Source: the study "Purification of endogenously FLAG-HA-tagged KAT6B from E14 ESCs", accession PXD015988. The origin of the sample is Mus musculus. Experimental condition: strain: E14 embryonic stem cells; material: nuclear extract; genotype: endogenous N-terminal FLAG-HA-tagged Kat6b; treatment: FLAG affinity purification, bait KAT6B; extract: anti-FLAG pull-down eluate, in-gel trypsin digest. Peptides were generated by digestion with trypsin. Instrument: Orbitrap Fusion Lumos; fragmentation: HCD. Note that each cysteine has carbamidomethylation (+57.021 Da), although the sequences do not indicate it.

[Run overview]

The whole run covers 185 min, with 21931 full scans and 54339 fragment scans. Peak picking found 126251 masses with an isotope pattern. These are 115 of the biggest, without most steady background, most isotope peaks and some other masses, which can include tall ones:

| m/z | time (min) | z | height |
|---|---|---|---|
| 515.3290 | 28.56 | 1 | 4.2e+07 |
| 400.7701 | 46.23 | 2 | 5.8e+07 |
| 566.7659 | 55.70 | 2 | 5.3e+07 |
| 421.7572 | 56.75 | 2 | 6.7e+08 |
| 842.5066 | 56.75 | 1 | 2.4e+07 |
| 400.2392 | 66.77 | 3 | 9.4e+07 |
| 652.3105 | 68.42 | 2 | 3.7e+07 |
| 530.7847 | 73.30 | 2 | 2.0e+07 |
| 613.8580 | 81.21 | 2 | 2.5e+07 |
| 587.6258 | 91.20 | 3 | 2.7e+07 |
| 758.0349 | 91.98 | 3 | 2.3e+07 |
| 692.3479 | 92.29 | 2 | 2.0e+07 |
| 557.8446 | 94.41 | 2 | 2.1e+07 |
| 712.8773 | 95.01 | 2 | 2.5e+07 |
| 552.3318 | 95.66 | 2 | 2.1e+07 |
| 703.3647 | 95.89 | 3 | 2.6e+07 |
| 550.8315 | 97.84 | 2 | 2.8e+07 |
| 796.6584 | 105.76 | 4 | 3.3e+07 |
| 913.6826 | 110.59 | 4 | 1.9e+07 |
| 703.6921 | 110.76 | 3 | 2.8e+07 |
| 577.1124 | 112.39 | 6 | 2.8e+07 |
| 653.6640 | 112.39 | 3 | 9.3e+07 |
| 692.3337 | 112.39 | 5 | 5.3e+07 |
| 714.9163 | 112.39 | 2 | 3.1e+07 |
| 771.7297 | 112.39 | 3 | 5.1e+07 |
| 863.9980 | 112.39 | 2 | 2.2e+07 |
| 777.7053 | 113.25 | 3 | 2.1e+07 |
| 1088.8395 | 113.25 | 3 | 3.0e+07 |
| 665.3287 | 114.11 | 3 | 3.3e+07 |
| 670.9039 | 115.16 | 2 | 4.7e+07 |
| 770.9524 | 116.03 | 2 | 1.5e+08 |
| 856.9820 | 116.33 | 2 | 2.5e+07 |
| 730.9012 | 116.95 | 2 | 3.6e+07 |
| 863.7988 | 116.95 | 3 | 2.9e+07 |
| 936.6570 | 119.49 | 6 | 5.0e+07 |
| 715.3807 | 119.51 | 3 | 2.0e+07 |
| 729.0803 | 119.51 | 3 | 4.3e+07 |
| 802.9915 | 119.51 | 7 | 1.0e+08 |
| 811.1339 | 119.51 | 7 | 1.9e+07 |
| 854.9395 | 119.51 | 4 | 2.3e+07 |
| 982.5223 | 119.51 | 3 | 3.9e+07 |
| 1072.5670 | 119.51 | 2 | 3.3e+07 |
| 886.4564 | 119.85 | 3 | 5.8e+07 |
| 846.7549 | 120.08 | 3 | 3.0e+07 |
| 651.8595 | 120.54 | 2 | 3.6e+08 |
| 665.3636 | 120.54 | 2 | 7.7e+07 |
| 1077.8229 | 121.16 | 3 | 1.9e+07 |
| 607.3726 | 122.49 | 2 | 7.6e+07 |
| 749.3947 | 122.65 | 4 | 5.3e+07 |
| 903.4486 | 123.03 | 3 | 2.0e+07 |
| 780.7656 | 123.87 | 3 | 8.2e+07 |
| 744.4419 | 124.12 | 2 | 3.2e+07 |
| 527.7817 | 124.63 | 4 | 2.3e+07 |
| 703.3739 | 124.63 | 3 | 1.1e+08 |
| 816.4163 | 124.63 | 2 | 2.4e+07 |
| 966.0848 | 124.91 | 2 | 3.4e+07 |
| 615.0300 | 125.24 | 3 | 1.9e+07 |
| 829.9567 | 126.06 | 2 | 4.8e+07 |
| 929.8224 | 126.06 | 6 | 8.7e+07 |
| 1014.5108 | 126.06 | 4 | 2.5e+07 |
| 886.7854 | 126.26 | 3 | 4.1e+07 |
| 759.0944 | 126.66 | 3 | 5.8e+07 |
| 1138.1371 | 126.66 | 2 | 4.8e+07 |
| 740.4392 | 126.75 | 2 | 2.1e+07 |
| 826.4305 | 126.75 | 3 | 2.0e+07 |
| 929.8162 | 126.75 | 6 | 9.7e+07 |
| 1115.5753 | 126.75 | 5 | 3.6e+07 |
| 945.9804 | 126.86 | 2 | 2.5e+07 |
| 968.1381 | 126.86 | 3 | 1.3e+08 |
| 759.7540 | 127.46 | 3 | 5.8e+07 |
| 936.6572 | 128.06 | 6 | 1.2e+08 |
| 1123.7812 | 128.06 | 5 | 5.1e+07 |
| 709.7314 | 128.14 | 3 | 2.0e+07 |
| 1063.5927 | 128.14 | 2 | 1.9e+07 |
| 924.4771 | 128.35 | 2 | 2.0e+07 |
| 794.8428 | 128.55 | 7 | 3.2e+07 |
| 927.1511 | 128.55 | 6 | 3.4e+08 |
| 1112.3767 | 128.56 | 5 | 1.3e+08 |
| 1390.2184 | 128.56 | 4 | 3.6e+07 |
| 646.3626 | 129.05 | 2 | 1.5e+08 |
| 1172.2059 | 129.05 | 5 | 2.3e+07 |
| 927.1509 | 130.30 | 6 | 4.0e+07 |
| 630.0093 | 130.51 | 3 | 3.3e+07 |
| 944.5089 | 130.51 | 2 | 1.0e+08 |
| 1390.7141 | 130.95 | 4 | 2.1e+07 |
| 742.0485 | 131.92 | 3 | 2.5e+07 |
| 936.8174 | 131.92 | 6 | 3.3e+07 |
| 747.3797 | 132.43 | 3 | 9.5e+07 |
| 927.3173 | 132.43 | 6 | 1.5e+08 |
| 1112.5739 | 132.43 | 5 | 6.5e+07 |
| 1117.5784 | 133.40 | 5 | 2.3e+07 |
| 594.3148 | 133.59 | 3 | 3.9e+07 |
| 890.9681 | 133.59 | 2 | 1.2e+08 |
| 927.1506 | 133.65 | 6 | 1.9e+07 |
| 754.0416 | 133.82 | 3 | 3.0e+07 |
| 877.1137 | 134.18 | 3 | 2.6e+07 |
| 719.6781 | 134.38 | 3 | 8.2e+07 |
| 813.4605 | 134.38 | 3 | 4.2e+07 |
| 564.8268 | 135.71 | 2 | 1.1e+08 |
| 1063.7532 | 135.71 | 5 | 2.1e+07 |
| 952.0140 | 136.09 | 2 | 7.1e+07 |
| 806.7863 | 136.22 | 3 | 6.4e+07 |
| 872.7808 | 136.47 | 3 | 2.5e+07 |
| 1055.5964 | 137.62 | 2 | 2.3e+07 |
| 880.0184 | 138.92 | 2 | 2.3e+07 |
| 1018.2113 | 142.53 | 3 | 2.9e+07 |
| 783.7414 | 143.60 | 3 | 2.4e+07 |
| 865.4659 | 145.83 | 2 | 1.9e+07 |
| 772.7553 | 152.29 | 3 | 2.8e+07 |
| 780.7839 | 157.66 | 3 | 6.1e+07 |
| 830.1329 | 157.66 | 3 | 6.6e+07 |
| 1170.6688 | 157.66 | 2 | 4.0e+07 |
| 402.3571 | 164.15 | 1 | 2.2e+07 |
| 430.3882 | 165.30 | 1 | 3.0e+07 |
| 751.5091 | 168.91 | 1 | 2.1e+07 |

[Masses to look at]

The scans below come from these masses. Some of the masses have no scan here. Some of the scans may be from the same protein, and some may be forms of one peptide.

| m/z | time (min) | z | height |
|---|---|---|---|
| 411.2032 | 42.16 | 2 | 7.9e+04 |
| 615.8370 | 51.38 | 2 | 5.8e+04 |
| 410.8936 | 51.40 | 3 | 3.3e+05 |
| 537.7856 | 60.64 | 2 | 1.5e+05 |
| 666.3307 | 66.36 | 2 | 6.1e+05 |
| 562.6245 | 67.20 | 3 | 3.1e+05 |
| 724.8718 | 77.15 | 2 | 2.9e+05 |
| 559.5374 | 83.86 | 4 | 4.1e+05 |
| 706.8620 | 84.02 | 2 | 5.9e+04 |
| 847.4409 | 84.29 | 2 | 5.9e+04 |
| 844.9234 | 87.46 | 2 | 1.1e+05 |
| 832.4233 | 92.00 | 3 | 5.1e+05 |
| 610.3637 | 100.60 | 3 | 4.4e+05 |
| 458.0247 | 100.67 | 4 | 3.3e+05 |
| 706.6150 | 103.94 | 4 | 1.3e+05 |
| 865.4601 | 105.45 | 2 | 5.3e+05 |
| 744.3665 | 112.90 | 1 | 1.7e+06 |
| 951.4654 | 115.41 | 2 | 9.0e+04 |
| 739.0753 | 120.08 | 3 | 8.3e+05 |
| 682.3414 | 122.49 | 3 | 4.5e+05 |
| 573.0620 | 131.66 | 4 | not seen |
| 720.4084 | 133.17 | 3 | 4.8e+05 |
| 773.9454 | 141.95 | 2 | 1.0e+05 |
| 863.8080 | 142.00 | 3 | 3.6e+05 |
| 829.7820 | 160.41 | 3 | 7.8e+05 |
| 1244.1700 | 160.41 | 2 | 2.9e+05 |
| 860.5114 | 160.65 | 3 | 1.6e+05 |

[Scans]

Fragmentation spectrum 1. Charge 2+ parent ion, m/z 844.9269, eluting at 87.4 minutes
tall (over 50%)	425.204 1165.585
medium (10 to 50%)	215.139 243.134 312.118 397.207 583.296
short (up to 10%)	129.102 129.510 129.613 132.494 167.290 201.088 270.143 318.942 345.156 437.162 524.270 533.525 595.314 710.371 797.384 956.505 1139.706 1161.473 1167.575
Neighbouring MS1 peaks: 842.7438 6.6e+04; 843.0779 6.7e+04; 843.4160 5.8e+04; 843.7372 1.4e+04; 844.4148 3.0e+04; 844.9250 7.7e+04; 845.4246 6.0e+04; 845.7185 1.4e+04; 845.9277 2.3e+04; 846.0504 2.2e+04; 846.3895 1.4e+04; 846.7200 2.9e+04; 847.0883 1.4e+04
Annotation: 595.314 [y4]; 797.384 [y6]; 1165.585 [y10]; 583.296 [y10 2+]; 312.118 [b3]; 425.204 [b4]; 524.270 [b5]; 129.102 [y1-H2O]; 397.207 [a4]; 201.088 [internal-AE]; 215.139 [internal-EL-CO]; 243.134 [internal-EL]; 270.143 [internal-PAT]
Sequences that fit: {"(-17.03)-QAELVPATVSDYREK": 0.90}
Source protein: Small subunit processome component 20 homolog (Utp20, Q5XG71)

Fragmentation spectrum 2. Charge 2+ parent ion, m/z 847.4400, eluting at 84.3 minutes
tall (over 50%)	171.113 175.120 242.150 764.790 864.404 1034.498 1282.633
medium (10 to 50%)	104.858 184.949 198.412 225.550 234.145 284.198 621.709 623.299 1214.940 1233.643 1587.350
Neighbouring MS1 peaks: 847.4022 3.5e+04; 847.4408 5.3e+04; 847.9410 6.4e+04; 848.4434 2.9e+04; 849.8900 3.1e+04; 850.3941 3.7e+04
Annotation: 234.145 [y2]; 864.404 [y9]; 1034.498 [y11]; 1282.633 [y13]; 171.113 [b2]; 284.198 [b3]; 242.150 [internal-LQ]
Sequences that fit: {"VALQFTGLGGQTESASK": 0.90}
Source protein: CST complex subunit CTC1 (Ctc1, Q5SUQ9)

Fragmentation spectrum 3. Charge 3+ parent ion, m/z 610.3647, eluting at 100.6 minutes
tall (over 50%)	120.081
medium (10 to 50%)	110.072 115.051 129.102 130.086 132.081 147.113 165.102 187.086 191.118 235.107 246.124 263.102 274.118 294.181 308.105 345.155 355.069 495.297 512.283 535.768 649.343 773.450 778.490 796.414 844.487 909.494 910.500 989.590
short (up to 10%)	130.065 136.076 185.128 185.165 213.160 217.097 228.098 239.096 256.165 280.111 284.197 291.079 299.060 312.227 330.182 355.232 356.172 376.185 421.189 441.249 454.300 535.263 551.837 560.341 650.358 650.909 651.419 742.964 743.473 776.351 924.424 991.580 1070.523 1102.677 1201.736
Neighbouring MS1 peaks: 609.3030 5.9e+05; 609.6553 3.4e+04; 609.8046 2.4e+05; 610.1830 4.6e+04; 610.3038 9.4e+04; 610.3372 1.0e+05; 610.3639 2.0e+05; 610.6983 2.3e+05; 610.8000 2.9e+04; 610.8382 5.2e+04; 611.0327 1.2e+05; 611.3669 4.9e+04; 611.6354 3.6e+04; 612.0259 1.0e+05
Annotation: 147.113 [y1]; 989.590 [y8]; 495.297 [y8 2+]; 1102.677 [y9]; 551.837 [y9 2+]; 1201.736 [y10]; 650.909 [y11 2+]; 742.964 [y13 2+]; 778.490 [y14 2+]; 274.118 [b2]; 345.155 [b3]; 129.102 [y1-H2O]; 130.086 [y1-NH3]; 246.124 [a2]; 256.165 [internal-AAL]; 284.197 [internal-ALV]; 312.227 [internal-LVV]; 355.232 [internal-AALV]; 110.072 [immonium H]
Sequences that fit: {"SWAALVVLPHLRPLEK": 0.90}
Source protein: Small subunit processome component 20 homolog (Utp20, Q5XG71)
Further peaks fit a co-eluting peptide: FCLFHAFFK (2+), giving 294.181 [y2]; 308.105 [b2]; 421.189 [b3]; 441.249 [y3]; 512.283 [y4]; 649.343 [y5]; 776.351 [b6]; 796.414 [y6]; 909.494 [y7]

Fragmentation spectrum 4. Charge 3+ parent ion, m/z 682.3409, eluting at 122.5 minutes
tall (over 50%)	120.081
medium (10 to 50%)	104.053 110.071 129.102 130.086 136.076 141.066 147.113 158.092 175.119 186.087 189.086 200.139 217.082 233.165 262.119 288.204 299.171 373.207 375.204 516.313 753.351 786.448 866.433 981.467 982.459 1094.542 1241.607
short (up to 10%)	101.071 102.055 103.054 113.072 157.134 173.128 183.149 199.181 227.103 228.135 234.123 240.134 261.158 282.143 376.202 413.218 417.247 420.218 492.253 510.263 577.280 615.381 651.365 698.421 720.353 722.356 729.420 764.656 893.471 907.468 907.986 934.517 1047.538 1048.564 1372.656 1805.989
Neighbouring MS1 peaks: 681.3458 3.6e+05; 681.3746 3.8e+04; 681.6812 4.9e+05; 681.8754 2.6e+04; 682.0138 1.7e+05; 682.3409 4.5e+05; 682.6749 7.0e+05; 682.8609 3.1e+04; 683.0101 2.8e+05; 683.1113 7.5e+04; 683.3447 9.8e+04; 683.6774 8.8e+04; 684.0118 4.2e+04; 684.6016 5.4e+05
Annotation: 147.113 [y1]; 373.207 [y3]; 510.263 [y4]; 753.351 [y6]; 866.433 [y7]; 981.467 [y8]; 1094.542 [y9]; 1241.607 [y10]; 1372.656 [y11]; 186.087 [b2]; 299.171 [b3]; 129.102 [y1-H2O]; 130.086 [y1-NH3]; 492.253 [y4-H2O]; 282.143 [b3-NH3]; 1047.538 [b9-NH3]; 158.092 [a2]; 200.139 [internal-NL-CO]; 227.103 [internal-PE]; 228.135 [internal-NL]; 233.165 [internal-LF-CO]; 234.123 [internal-FN-CO]; 261.158 [internal-LF]; 262.119 [internal-FN]; 375.204 [internal-LFN]; 102.055 [immonium E]; 104.053 [immonium M]; 110.071 [immonium H]; 120.081 [immonium F]
Sequences that fit: {"NALFNLMFLDLNEHPEK": 0.99}
Source protein: Small subunit processome component 20 homolog (Utp20, Q5XG71)

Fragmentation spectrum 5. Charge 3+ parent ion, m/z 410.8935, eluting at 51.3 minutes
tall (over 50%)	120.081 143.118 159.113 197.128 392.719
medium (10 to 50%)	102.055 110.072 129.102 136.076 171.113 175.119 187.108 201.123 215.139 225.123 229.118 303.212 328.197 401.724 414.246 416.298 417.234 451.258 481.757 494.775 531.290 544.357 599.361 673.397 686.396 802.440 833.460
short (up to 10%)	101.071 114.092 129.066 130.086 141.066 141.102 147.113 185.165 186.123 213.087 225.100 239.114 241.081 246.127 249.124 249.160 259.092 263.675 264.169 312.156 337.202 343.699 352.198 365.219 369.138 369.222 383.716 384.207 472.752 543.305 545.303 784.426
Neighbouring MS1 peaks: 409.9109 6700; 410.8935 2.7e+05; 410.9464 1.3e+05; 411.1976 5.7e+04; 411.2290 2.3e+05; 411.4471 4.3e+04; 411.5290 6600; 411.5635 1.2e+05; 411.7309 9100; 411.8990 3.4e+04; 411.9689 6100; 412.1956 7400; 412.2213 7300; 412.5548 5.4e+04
Annotation: 175.119 [y1]; 303.212 [y2]; 416.298 [y3]; 544.357 [y4]; 673.397 [y5]; 337.202 [y5 2+]; 802.440 [y6]; 401.724 [y6 2+]; 451.258 [y7 2+]; 494.775 [y8 2+]; 264.169 [y4-NH3 2+]; 328.197 [y5-H2O 2+]; 784.426 [y6-H2O]; 392.719 [y6-H2O 2+]; 225.123 [b2-H2O]; 312.156 [b3-H2O]; 102.055 [a1]; 215.139 [a2]; 101.071 [immonium Q]
Sequences that fit: {"ELSVEEQIKR": 0.99}
Source protein: LIM domain and actin-binding protein 1 (Lima1, Q9ERG0)

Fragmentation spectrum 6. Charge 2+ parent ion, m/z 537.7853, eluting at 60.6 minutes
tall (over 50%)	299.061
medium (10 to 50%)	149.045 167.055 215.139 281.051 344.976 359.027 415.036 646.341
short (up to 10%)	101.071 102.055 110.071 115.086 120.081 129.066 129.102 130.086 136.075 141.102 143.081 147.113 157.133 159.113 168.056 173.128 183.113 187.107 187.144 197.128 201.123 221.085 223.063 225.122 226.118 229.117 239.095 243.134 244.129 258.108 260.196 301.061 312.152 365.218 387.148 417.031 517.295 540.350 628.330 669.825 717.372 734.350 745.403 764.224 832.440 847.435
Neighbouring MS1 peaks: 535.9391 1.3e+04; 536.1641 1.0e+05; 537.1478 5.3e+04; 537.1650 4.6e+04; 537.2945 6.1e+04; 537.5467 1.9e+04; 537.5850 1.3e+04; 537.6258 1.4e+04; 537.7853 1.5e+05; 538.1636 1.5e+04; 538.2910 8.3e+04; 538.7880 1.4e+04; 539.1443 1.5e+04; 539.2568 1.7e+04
Against scan 5, this peptide measures about 156.10 Da lighter. Shifted by that mass: that scan's y2 to 147.113 (y1 here), y3 to 260.196 (y2 here), y5 to 517.295 (y4 here), y6 to 646.341 (y5 here).
Annotation: 147.113 [y1]; 260.196 [y2]; 517.295 [y4]; 646.341 [y5]; 745.403 [y6]; 832.440 [y7]; 243.134 [b2]; 129.102 [y1-H2O]; 130.086 [y1-NH3]; 628.330 [y5-H2O]; 225.122 [b2-H2O]; 312.152 [b3-H2O]; 102.055 [a1]; 215.139 [a2]; 101.071 [immonium Q]
Sequences that fit: {"ELSVEEQIK": 0.99}
Source protein: LIM domain and actin-binding protein 1 (Lima1, Q9ERG0)

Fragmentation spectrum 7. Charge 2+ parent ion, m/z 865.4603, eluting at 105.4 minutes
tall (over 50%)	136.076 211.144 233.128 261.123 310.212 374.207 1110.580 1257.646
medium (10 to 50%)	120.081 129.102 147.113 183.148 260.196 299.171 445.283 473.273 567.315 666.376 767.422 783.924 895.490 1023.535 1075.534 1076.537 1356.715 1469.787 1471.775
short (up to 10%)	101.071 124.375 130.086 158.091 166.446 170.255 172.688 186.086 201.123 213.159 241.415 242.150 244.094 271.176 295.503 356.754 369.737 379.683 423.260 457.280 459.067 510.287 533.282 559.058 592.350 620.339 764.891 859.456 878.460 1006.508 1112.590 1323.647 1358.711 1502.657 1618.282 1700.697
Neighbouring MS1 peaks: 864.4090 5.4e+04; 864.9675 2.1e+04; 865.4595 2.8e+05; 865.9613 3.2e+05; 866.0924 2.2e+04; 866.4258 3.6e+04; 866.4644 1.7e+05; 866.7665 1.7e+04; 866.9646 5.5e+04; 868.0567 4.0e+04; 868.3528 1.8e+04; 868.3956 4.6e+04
Annotation: 147.113 [y1]; 260.196 [y2]; 423.260 [y3]; 510.287 [y4]; 567.315 [y5]; 666.376 [y6]; 767.422 [y7]; 895.490 [y8]; 1023.535 [y9]; 1110.580 [y10]; 1257.646 [y11]; 1356.715 [y12]; 1469.787 [y13]; 783.924 [y14 2+]; 261.123 [b2]; 374.207 [b3]; 473.273 [b4]; 620.339 [b5]; 129.102 [y1-H2O]; 130.086 [y1-NH3]; 878.460 [y8-NH3]; 1006.508 [y9-NH3]; 233.128 [a2]; 445.283 [a4]; 592.350 [a5]; 183.148 [internal-PL-CO]; 201.123 [internal-TV]; 211.144 [internal-PL]; 213.159 [internal-LV]; 310.212 [internal-PLV]; 457.280 [internal-PLVF]; 101.071 [immonium Q]; 120.081 [immonium F]; 136.076 [immonium Y]
Sequences that fit: {"YPLVFSQQTVGSYLK": 0.99}
Source protein: Small subunit processome component 20 homolog (Utp20, Q5XG71)

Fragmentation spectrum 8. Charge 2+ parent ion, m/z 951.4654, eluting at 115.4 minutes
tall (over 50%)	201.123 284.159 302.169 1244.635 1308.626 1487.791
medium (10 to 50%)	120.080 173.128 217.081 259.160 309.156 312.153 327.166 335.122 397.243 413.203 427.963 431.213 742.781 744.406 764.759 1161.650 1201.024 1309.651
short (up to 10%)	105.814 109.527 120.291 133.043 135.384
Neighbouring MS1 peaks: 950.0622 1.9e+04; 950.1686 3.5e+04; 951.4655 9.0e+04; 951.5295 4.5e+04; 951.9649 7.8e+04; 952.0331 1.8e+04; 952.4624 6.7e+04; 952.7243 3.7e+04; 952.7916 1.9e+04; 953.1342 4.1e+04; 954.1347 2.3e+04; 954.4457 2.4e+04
Annotation: 201.123 [b2]; 302.169 [b3]; 431.213 [b4]; 284.159 [b3-H2O]; 413.203 [b4-H2O]; 173.128 [a2]; 120.080 [immonium F]
Sequences that fit: {"LSTESDSEDLPTFAFLK with an M+2 precursor": 0.50}
Source protein: Structure-specific endonuclease subunit EME1 (Eme1, Q8BJW7), if the peptide is right

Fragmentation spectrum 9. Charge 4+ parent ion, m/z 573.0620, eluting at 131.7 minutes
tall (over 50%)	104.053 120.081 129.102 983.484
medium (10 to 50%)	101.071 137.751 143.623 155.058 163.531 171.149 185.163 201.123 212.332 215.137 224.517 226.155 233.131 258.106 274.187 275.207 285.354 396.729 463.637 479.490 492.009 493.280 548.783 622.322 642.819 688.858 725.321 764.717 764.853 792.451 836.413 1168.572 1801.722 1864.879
Annotation: 275.207 [y2]; 493.280 [y4]; 622.322 [y5]; 836.413 [y7]; 983.484 [y8]; 548.783 [y9 2+]; 642.819 [y11 2+]; 792.451 [b7]; 396.729 [b7 2+]; 129.102 [y1-H2O]; 226.155 [internal-PK]; 258.106 [internal-QE]; 101.071 [immonium Q]; 104.053 [immonium M]; 120.081 [immonium F]
Sequences that fit: {"LPKPVQELVGMIFDVESMKK with an M+1 precursor": 0.90}
Source protein: Poly [ADP-ribose] polymerase (Parp1, Q921K2)

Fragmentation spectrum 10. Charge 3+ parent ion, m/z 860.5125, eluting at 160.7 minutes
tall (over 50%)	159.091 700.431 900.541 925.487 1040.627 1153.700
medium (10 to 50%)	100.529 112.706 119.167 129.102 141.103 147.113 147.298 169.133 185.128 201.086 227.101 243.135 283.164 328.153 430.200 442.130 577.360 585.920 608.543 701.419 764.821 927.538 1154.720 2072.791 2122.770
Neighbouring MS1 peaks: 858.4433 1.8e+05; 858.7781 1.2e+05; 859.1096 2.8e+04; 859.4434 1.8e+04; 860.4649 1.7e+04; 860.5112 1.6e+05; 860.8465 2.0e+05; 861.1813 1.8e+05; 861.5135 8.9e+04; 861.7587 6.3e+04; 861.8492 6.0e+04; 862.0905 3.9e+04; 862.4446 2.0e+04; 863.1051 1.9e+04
Annotation: 147.113 [y1]; 700.431 [y6]; 900.541 [y8]; 927.538 [b9]; 1040.627 [b10]; 1153.700 [b11]; 577.360 [b11 2+]; 129.102 [y1-H2O]; 185.128 [internal-AL]; 201.086 [internal-AE]; 227.101 [internal-PE]
Sequences that fit: {"KTLLDVVSALLLAENVSLPETLIK": 0.90}
Source protein: Small subunit processome component 20 homolog (Utp20, Q5XG71)

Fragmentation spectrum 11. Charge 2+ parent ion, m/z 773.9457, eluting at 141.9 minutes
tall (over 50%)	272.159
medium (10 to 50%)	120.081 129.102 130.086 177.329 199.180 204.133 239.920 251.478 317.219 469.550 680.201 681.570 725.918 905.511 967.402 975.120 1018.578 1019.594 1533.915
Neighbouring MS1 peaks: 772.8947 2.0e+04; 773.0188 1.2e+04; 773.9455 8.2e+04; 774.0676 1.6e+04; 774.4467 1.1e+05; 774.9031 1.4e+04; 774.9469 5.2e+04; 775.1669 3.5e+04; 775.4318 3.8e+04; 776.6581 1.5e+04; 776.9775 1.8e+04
Annotation: 204.133 [y2]; 317.219 [y3]; 905.511 [y9]; 1018.578 [y10]; 272.159 [b3]; 129.102 [y1-H2O]; 130.086 [y1-NH3]
Sequences that fit: {"SALASVIMGLSTVLGK": 0.90}
Source protein: Serine/threonine-protein phosphatase 2A 65 kDa regulatory subunit A beta isoform (Ppp2r1b, Q7TNP2)

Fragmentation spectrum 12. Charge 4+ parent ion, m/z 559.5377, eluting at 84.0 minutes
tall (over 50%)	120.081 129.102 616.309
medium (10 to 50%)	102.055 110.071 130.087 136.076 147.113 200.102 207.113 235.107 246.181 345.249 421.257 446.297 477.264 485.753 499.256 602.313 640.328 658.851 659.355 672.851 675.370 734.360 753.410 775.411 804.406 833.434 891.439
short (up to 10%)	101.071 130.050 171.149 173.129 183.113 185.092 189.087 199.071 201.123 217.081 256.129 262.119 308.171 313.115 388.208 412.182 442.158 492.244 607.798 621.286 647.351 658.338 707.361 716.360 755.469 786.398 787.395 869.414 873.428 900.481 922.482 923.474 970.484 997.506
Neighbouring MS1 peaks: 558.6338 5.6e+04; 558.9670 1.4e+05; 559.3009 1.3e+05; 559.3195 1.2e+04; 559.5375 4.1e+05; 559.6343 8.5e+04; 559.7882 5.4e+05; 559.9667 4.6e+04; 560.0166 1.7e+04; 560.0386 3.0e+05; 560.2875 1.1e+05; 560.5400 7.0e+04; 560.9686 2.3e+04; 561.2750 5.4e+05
Annotation: 147.113 [y1]; 246.181 [y2]; 345.249 [y3]; 173.129 [y3 2+]; 446.297 [y4]; 675.370 [y6]; 804.406 [y7]; 891.439 [y8]; 235.107 [b2]; 492.244 [b4]; 621.286 [b5]; 734.360 [b6]; 833.434 [b7]; 970.484 [b8]; 485.753 [b8 2+]; 616.309 [b10 2+]; 672.851 [b11 2+]; 716.360 [b12 2+]; 129.102 [y1-H2O]; 130.087 [y1-NH3]; 658.338 [y6-NH3]; 786.398 [y7-H2O]; 873.428 [y8-H2O]; 607.798 [b10-NH3 2+]; 707.361 [b12-H2O 2+]; 207.113 [a2]; 183.113 [internal-IS-H2O]; 189.087 [internal-SE-CO]; 199.071 [internal-SE-H2O]; 201.123 [internal-IS]; 217.081 [internal-SE]; 262.119 [internal-FN]; 102.055 [immonium E]; 110.071 [immonium H]; 120.081 [immonium F]
Sequences that fit: {"SFKEEIVHFNISEDNTVVK": 0.99}
Source protein: Small subunit processome component 20 homolog (Utp20, Q5XG71)

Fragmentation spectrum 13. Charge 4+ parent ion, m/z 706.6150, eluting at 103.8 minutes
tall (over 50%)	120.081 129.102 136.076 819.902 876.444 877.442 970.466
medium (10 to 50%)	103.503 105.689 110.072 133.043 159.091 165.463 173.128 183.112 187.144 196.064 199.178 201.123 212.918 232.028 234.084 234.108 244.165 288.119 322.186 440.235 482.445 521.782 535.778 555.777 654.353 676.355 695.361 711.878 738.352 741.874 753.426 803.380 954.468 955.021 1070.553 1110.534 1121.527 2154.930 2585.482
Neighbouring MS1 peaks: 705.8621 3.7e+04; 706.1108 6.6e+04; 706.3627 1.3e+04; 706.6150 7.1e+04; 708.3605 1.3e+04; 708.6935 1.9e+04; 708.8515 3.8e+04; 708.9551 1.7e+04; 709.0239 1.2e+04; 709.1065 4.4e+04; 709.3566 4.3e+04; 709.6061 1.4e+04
Annotation: 738.352 [y6]; 1110.534 [y10]; 555.777 [y10 2+]; 676.355 [y12 2+]; 711.878 [y13 2+]; 819.902 [y15 2+]; 876.444 [y16 2+]; 654.353 [b6]; 753.426 [b7]; 970.466 [b9]; 129.102 [y1-H2O]; 187.144 [a2]; 288.119 [internal-SEA]; 133.043 [immonium C(cam)]
Sequences that fit: {"ITRPADVCGVLSEALQTASLSTSCRK with an M+3 precursor": 0.90}
Source protein: Small subunit processome component 20 homolog (Utp20, Q5XG71)

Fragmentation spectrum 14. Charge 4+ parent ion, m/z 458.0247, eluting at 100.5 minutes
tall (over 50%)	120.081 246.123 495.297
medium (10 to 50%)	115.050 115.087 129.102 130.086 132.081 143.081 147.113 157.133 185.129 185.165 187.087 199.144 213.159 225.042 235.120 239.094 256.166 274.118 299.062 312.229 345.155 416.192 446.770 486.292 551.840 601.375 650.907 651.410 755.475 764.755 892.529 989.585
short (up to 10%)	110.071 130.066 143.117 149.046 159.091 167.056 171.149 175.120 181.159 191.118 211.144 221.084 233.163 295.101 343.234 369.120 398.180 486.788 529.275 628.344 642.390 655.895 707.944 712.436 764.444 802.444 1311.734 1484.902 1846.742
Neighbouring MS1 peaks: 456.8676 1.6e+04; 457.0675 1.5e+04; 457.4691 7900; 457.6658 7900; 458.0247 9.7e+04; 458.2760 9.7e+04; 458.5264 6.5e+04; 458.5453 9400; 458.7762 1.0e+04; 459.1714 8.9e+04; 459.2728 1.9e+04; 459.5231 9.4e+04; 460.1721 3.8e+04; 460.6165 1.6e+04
Same neutral mass as scan 3, in a different charge state and at about the same time. Recurring here: that scan's b2, b3, y1, y8, y8 2+, y9 2+ and y11 2+.
Annotation: 147.113 [y1]; 486.292 [y4]; 642.390 [y5]; 755.475 [y6]; 892.529 [y7]; 446.770 [y7 2+]; 989.585 [y8]; 495.297 [y8 2+]; 551.840 [y9 2+]; 601.375 [y10 2+]; 650.907 [y11 2+]; 274.118 [b2]; 345.155 [b3]; 416.192 [b4]; 529.275 [b5]; 628.344 [b6]; 129.102 [y1-H2O]; 130.086 [y1-NH3]; 130.066 [y2-NH3 2+]; 486.788 [y8-NH3 2+]; 398.180 [b4-H2O]; 246.123 [a2]; 115.087 [internal-AA-CO]; 143.081 [internal-AA]; 157.133 [internal-AL-CO]; 171.149 [internal-VV-CO]; 185.129 [internal-AL]; 185.165 [internal-LV-CO]; 199.144 [internal-VV]; 211.144 [internal-LP]; 213.159 [internal-LV]; 235.120 [internal-PH]; 256.166 [internal-AAL]; 312.229 [internal-LVV]; 110.071 [immonium H]; 159.091 [immonium W]; 651.410 [y11 2+ 13C]
Sequences that fit: {"SWAALVVLPHLRPLEK": 0.99}
Source protein: Small subunit processome component 20 homolog (Utp20, Q5XG71)

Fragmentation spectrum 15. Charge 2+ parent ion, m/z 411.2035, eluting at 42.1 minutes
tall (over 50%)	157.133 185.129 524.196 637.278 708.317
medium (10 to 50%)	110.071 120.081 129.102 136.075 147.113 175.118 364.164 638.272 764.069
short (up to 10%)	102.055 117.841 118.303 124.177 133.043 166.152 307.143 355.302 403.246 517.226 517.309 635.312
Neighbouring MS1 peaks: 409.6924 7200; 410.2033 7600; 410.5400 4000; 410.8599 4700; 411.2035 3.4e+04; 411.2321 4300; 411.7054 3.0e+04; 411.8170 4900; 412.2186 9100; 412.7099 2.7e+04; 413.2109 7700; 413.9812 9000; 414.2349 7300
Annotation: 147.113 [y1]; 307.143 [y2]; 364.164 [y3]; 524.196 [y4]; 637.278 [y5]; 708.317 [y6]; 185.129 [b2]; 129.102 [y1-H2O]; 157.133 [a2]; 133.043 [immonium C(cam)]
Sequences that fit: {"LALCGCK": 0.99}
Source protein: Small subunit processome component 20 homolog (Utp20, Q5XG71)

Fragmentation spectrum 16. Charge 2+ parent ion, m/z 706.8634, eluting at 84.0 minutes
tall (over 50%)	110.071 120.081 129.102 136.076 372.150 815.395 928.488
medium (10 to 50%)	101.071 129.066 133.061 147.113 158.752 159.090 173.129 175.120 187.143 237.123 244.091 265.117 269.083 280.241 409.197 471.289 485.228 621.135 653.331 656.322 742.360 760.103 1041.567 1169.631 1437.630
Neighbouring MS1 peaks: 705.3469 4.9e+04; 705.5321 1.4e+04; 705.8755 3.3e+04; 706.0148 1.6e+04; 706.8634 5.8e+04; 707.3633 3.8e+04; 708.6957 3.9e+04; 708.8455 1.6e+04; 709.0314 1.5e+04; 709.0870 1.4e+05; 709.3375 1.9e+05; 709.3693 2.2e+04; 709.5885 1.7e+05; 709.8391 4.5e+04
Annotation: 175.120 [y1]; 815.395 [y7]; 928.488 [y8]; 1041.567 [y9]; 1169.631 [y10]; 244.091 [b2]; 372.150 [b3]; 485.228 [b4]; 129.066 [internal-AG]; 101.071 [immonium Q]; 136.076 [immonium Y]
Sequences that fit: {"DQQLIYSAGVYR": 0.90}
Source protein: Anaphase-promoting complex subunit 2 (Anapc2, Q8BZQ7)

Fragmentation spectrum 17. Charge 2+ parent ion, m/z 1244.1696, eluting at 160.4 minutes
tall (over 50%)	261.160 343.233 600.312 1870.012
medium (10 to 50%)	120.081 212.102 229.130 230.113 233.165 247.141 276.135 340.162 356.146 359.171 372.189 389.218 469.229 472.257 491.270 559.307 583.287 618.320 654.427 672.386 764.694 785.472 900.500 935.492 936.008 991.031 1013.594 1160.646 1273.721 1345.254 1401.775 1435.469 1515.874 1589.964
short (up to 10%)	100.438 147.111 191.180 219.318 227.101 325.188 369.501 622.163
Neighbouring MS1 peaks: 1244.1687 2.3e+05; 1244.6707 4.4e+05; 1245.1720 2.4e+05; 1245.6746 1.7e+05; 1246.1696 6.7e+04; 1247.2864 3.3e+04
Annotation: 147.111 [y1]; 343.233 [y3]; 559.307 [y5]; 672.386 [y6]; 785.472 [y7]; 900.500 [y8]; 1013.594 [y9]; 1160.646 [y10]; 1273.721 [y11]; 1401.775 [y12]; 1870.012 [y16]; 935.492 [y16 2+]; 261.160 [b2]; 389.218 [b4]; 618.320 [b6]; 991.031 [y17-NH3 2+]; 472.257 [b5-H2O]; 600.312 [b6-H2O]; 233.165 [a2]; 212.102 [internal-TQ-H2O]; 227.101 [internal-PE]; 230.113 [internal-TQ]; 356.146 [internal-PEE]; 469.229 [internal-PEEI]; 120.081 [immonium F]
Sequences that fit: {"FLAGTQPEEIQLFLDLLSEPVK": 0.99}
Source protein: Small subunit processome component 20 homolog (Utp20, Q5XG71)

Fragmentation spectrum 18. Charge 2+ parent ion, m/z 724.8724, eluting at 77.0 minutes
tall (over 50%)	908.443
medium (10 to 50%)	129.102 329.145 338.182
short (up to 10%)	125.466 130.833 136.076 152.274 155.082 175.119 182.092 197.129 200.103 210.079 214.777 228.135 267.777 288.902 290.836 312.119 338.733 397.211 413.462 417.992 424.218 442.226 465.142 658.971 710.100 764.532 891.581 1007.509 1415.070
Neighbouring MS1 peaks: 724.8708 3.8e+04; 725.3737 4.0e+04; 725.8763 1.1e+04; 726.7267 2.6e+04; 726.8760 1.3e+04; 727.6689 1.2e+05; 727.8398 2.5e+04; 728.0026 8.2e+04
Annotation: 175.119 [y1]; 338.182 [y2]; 908.443 [y8]; 1007.509 [y9]; 200.103 [b2]; 329.145 [b3]; 442.226 [b4]; 182.092 [b2-H2O]; 312.119 [b3-NH3]; 424.218 [b4-H2O]; 197.129 [internal-VP]; 136.076 [immonium Y]
Sequences that fit: {"QAELVPATVSDYR": 0.99}
Source protein: Small subunit processome component 20 homolog (Utp20, Q5XG71)

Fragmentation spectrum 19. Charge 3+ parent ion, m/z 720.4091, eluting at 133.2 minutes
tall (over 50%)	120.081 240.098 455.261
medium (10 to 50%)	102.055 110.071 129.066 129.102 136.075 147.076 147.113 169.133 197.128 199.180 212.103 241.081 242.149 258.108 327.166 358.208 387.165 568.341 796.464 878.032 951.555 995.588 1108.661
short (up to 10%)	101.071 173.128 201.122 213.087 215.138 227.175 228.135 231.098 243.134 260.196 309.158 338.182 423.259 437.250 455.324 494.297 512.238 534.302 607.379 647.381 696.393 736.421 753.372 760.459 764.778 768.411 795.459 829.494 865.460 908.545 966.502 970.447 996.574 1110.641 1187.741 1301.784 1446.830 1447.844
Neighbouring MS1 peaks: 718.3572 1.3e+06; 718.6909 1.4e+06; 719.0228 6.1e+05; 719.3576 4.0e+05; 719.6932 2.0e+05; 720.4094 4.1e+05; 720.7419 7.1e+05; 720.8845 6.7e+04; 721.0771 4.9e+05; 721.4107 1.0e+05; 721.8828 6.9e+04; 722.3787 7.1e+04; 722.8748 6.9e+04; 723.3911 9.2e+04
Annotation: 147.113 [y1]; 358.208 [y3]; 455.261 [y4]; 228.135 [y4 2+]; 568.341 [y5]; 696.393 [y6]; 795.459 [y7]; 908.545 [y8]; 995.588 [y9]; 1108.661 [y10]; 829.494 [y15 2+]; 878.032 [y16 2+]; 951.555 [y17 2+]; 258.108 [b2]; 129.102 [y1-H2O]; 437.250 [y4-H2O]; 240.098 [b2-H2O]; 241.081 [b2-NH3]; 387.165 [b3-H2O]; 102.055 [a1]; 169.133 [internal-PV-CO]; 173.128 [internal-LS-CO]; 197.128 [internal-PV]; 199.180 [internal-LL-CO]; 201.122 [internal-LS]; 212.103 [internal-PN]; 227.175 [internal-LL]; 242.149 [internal-QL]; 338.182 [internal-LSH]; 534.302 [internal-PVLSH]; 647.381 [internal-PVLSHL]; 101.071 [immonium Q]; 110.071 [immonium H]; 120.081 [immonium F]
Sequences that fit: {"EQFPVLSHLLSIVQLPPNK": 0.99}
Source protein: Small subunit processome component 20 homolog (Utp20, Q5XG71)

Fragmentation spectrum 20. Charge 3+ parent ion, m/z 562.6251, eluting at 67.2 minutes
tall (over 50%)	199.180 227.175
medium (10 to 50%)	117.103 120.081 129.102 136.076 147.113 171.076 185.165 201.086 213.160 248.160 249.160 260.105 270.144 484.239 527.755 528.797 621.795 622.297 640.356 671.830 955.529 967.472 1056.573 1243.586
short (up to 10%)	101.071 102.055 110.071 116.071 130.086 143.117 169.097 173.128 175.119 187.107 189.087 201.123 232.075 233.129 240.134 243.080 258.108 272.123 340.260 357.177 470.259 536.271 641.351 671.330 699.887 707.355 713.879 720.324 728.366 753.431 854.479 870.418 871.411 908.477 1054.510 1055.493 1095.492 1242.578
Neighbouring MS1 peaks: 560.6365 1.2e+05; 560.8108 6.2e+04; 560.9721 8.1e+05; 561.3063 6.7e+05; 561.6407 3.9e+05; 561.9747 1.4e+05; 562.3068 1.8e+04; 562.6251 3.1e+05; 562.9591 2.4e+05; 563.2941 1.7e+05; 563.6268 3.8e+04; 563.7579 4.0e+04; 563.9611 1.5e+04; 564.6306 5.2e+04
Annotation: 175.119 [y1]; 640.356 [y5]; 753.431 [y6]; 854.479 [y7]; 955.529 [y8]; 1056.573 [y9]; 528.797 [y9 2+]; 713.879 [y13 2+]; 260.105 [b2]; 101.071 [immonium Q]; 102.055 [immonium E]; 110.071 [immonium H]
Sequences that fit: {"VCAEAVTTTLHQVTR": 0.90}
Source protein: Anaphase-promoting complex subunit 2 (Anapc2, Q8BZQ7)

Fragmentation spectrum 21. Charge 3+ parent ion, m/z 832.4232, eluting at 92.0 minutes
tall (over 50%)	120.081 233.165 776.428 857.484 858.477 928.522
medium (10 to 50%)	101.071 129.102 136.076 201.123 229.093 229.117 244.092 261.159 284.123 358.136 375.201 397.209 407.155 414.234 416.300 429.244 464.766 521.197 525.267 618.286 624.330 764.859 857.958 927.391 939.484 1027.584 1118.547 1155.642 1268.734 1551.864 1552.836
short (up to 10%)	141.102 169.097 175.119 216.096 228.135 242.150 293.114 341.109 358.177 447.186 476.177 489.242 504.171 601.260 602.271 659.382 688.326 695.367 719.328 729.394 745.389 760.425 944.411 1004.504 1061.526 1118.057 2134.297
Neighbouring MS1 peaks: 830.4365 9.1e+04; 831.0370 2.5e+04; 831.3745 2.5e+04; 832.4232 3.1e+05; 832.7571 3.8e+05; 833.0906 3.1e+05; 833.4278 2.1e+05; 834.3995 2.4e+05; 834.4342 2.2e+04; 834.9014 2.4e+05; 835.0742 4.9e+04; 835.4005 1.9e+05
Annotation: 416.300 [y3]; 659.382 [y5]; 760.425 [y6]; 857.484 [y7]; 429.244 [y7 2+]; 928.522 [y8]; 464.766 [y8 2+]; 1027.584 [y9]; 1155.642 [y10]; 1268.734 [y11]; 1551.864 [y14]; 776.428 [y14 2+]; 857.958 [y15 2+]; 939.484 [y16 2+]; 1118.057 [y19 2+]; 261.159 [b2]; 375.201 [b3]; 489.242 [b4]; 618.286 [b5]; 944.411 [b7]; 129.102 [y1-H2O]; 358.177 [b3-NH3]; 601.260 [b5-NH3]; 927.391 [b7-NH3]; 233.165 [a2]; 141.102 [internal-PA-CO]; 169.097 [internal-PA]; 201.123 [internal-DL-CO]; 216.096 [internal-NE-CO]; 228.135 [internal-IN]; 229.093 [internal-NN]; 229.117 [internal-DL]; 242.150 [internal-LQ]; 244.092 [internal-NE]; 284.123 [internal-PAD]; 293.114 [internal-EY]; 358.136 [internal-NNE]; 397.209 [internal-PADL]; 407.155 [internal-NEY]; 447.186 [internal-YPAD]; 521.197 [internal-NNEY]; 525.267 [internal-PADLQ]; 624.330 [internal-PADLQV]; 101.071 [immonium Q]; 120.081 [immonium F]; 136.076 [immonium Y]
Sequences that fit: {"FINNEYYPADLQVAPTQDLRK": 0.99}
Source protein: Small subunit processome component 20 homolog (Utp20, Q5XG71)

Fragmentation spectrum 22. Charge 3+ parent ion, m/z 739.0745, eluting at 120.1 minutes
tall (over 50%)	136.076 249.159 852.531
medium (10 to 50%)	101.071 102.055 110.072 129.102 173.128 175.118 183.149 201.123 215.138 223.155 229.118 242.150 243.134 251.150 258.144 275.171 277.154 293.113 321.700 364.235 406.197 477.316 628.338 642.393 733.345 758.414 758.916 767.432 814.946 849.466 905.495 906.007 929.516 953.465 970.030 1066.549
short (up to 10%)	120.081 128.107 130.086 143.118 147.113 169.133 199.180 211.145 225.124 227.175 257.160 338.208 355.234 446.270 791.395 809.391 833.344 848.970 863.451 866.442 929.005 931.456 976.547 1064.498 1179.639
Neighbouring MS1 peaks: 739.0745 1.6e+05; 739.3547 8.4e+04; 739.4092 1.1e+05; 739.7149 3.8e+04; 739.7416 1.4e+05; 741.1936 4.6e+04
Annotation: 147.113 [y1]; 275.171 [y2]; 953.465 [y8]; 1066.549 [y9]; 1179.639 [y10]; 767.432 [y13 2+]; 848.970 [y14 2+]; 970.030 [y16 2+]; 277.154 [b2]; 406.197 [b3]; 129.102 [y1-H2O]; 130.086 [y1-NH3]; 257.160 [y2-H2O]; 258.144 [y2-NH3]; 758.916 [y13-NH3 2+]; 249.159 [a2]; 199.180 [internal-LL-CO]; 215.138 [internal-EL-CO]; 225.124 [internal-EL-H2O]; 227.175 [internal-LL]; 242.150 [internal-LQ]; 243.134 [internal-EL]; 293.113 [internal-YE]; 355.234 [internal-LQL]; 101.071 [immonium Q]; 102.055 [immonium E]; 110.072 [immonium H]; 136.076 [immonium Y]
Sequences that fit: {"LYELYLQLLLHQDQAVQK": 0.99}
Source protein: Small subunit processome component 20 homolog (Utp20, Q5XG71)
Further peaks fit a co-eluting peptide: HLILPEKYPPPTELLDLQPLPVSALR (4+), giving 175.118 [y1]; 251.150 [b2]; 364.235 [b3]; 446.270 [y4]; 477.316 [b4]; 642.393 [y6]; 852.531 [y8]

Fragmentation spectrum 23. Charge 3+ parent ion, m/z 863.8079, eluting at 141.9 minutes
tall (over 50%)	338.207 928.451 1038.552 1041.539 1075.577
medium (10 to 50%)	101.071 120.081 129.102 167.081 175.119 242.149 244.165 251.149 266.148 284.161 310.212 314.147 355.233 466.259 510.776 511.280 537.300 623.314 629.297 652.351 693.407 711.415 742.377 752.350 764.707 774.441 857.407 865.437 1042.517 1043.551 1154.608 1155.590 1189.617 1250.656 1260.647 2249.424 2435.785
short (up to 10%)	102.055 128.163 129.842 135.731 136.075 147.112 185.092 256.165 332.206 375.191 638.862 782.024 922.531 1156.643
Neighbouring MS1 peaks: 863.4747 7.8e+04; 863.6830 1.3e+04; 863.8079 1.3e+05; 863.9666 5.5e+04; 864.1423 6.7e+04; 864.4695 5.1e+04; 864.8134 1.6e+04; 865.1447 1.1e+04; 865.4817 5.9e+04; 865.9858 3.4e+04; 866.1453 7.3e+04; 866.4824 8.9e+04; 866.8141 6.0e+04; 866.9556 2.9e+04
Annotation: 175.119 [y1]; 629.297 [y4]; 742.377 [y5]; 857.407 [y6]; 928.451 [y7]; 1041.539 [y8]; 1154.608 [y9]; 251.149 [b2]; 711.415 [b6]; 1038.552 [b9]; 774.441 [b14 2+]; 1250.656 [y10-NH3]; 332.206 [b3-H2O]; 693.407 [b6-H2O]; 510.776 [b9-H2O 2+]; 652.351 [b12-H2O 2+]; 167.081 [internal-PS-H2O]; 185.092 [internal-PS]; 266.148 [internal-PSV-H2O]; 284.161 [internal-PSV]; 101.071 [immonium Q]; 102.055 [immonium E]; 120.081 [immonium F]; 136.075 [immonium Y]; 511.280 [b9-H2O 2+ 13C]
Sequences that fit: {"HLVLTFPTEPSVLLLADLYYQR with an M+1 precursor": 0.90}
Source protein: a variant or close relative of Small subunit processome component 20 homolog (Utp20, Q5XG71)

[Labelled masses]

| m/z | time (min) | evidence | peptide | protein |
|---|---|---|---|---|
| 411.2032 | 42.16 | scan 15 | LALCGCK | Utp20 |
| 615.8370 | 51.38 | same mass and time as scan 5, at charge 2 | ELSVEEQIKR | Lima1 |
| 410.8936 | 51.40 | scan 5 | ELSVEEQIKR | Lima1 |
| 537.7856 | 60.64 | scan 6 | ELSVEEQIK | Lima1 |
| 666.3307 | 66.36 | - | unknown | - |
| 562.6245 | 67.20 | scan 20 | VCAEAVTTTLHQVTR | Anapc2 |
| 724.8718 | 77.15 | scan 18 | QAELVPATVSDYR | Utp20 |
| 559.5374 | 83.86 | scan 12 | SFKEEIVHFNISEDNTVVK | Utp20 |
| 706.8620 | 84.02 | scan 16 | DQQLIYSAGVYR | Anapc2 |
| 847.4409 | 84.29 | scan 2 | VALQFTGLGGQTESASK | Ctc1 |
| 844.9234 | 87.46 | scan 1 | (-17.03)-QAELVPATVSDYREK | Utp20 |
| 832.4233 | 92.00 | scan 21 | FINNEYYPADLQVAPTQDLRK | Utp20 |
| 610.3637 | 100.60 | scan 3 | SWAALVVLPHLRPLEK | Utp20 |
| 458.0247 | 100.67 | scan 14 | SWAALVVLPHLRPLEK | Utp20 |
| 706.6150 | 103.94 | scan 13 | ITRPADVCGVLSEALQTASLSTSCRK with an M+3 precursor | Utp20 |
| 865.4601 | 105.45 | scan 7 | YPLVFSQQTVGSYLK | Utp20 |
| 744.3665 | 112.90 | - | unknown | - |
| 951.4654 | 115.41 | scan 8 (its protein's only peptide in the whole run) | LSTESDSEDLPTFAFLK with an M+2 precursor (uncertain) | Eme1, if the peptide is right (rests on one peptide) |
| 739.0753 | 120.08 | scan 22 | LYELYLQLLLHQDQAVQK | Utp20 |
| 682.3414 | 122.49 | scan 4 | NALFNLMFLDLNEHPEK | Utp20 |
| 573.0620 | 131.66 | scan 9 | LPKPVQELVGMIFDVESMKK with an M+1 precursor | Parp1 |
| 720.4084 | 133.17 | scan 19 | EQFPVLSHLLSIVQLPPNK | Utp20 |
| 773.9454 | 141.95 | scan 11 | SALASVIMGLSTVLGK | Ppp2r1b |
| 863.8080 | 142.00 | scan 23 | HLVLTFPTEPSVLLLADLYYQR with an M+1 precursor | a variant or close relative of Utp20 |
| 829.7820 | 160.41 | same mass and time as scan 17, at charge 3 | FLAGTQPEEIQLFLDLLSEPVK | Utp20 |
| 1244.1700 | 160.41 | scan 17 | FLAGTQPEEIQLFLDLLSEPVK | Utp20 |
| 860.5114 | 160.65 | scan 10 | KTLLDVVSALLLAENVSLPETLIK | Utp20 |

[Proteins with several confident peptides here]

- Scans 1, 3, 4, 7, 10, 12, 13, 14, 15, 17, 18, 19, 21, 22 and 23: 14 peptides of Small subunit processome component 20 homolog (Utp20, Q5XG71) or of its close relatives.
- Scans 5 and 6: 2 peptides of LIM domain and actin-binding protein 1 (Lima1, Q9ERG0). These scans cover residues 733-742 of its 753 residues.
- Scans 16 and 20: 2 peptides of Anaphase-promoting complex subunit 2 (Anapc2, Q8BZQ7). These scans cover residues 271-285 and 820-831 of its 837 residues.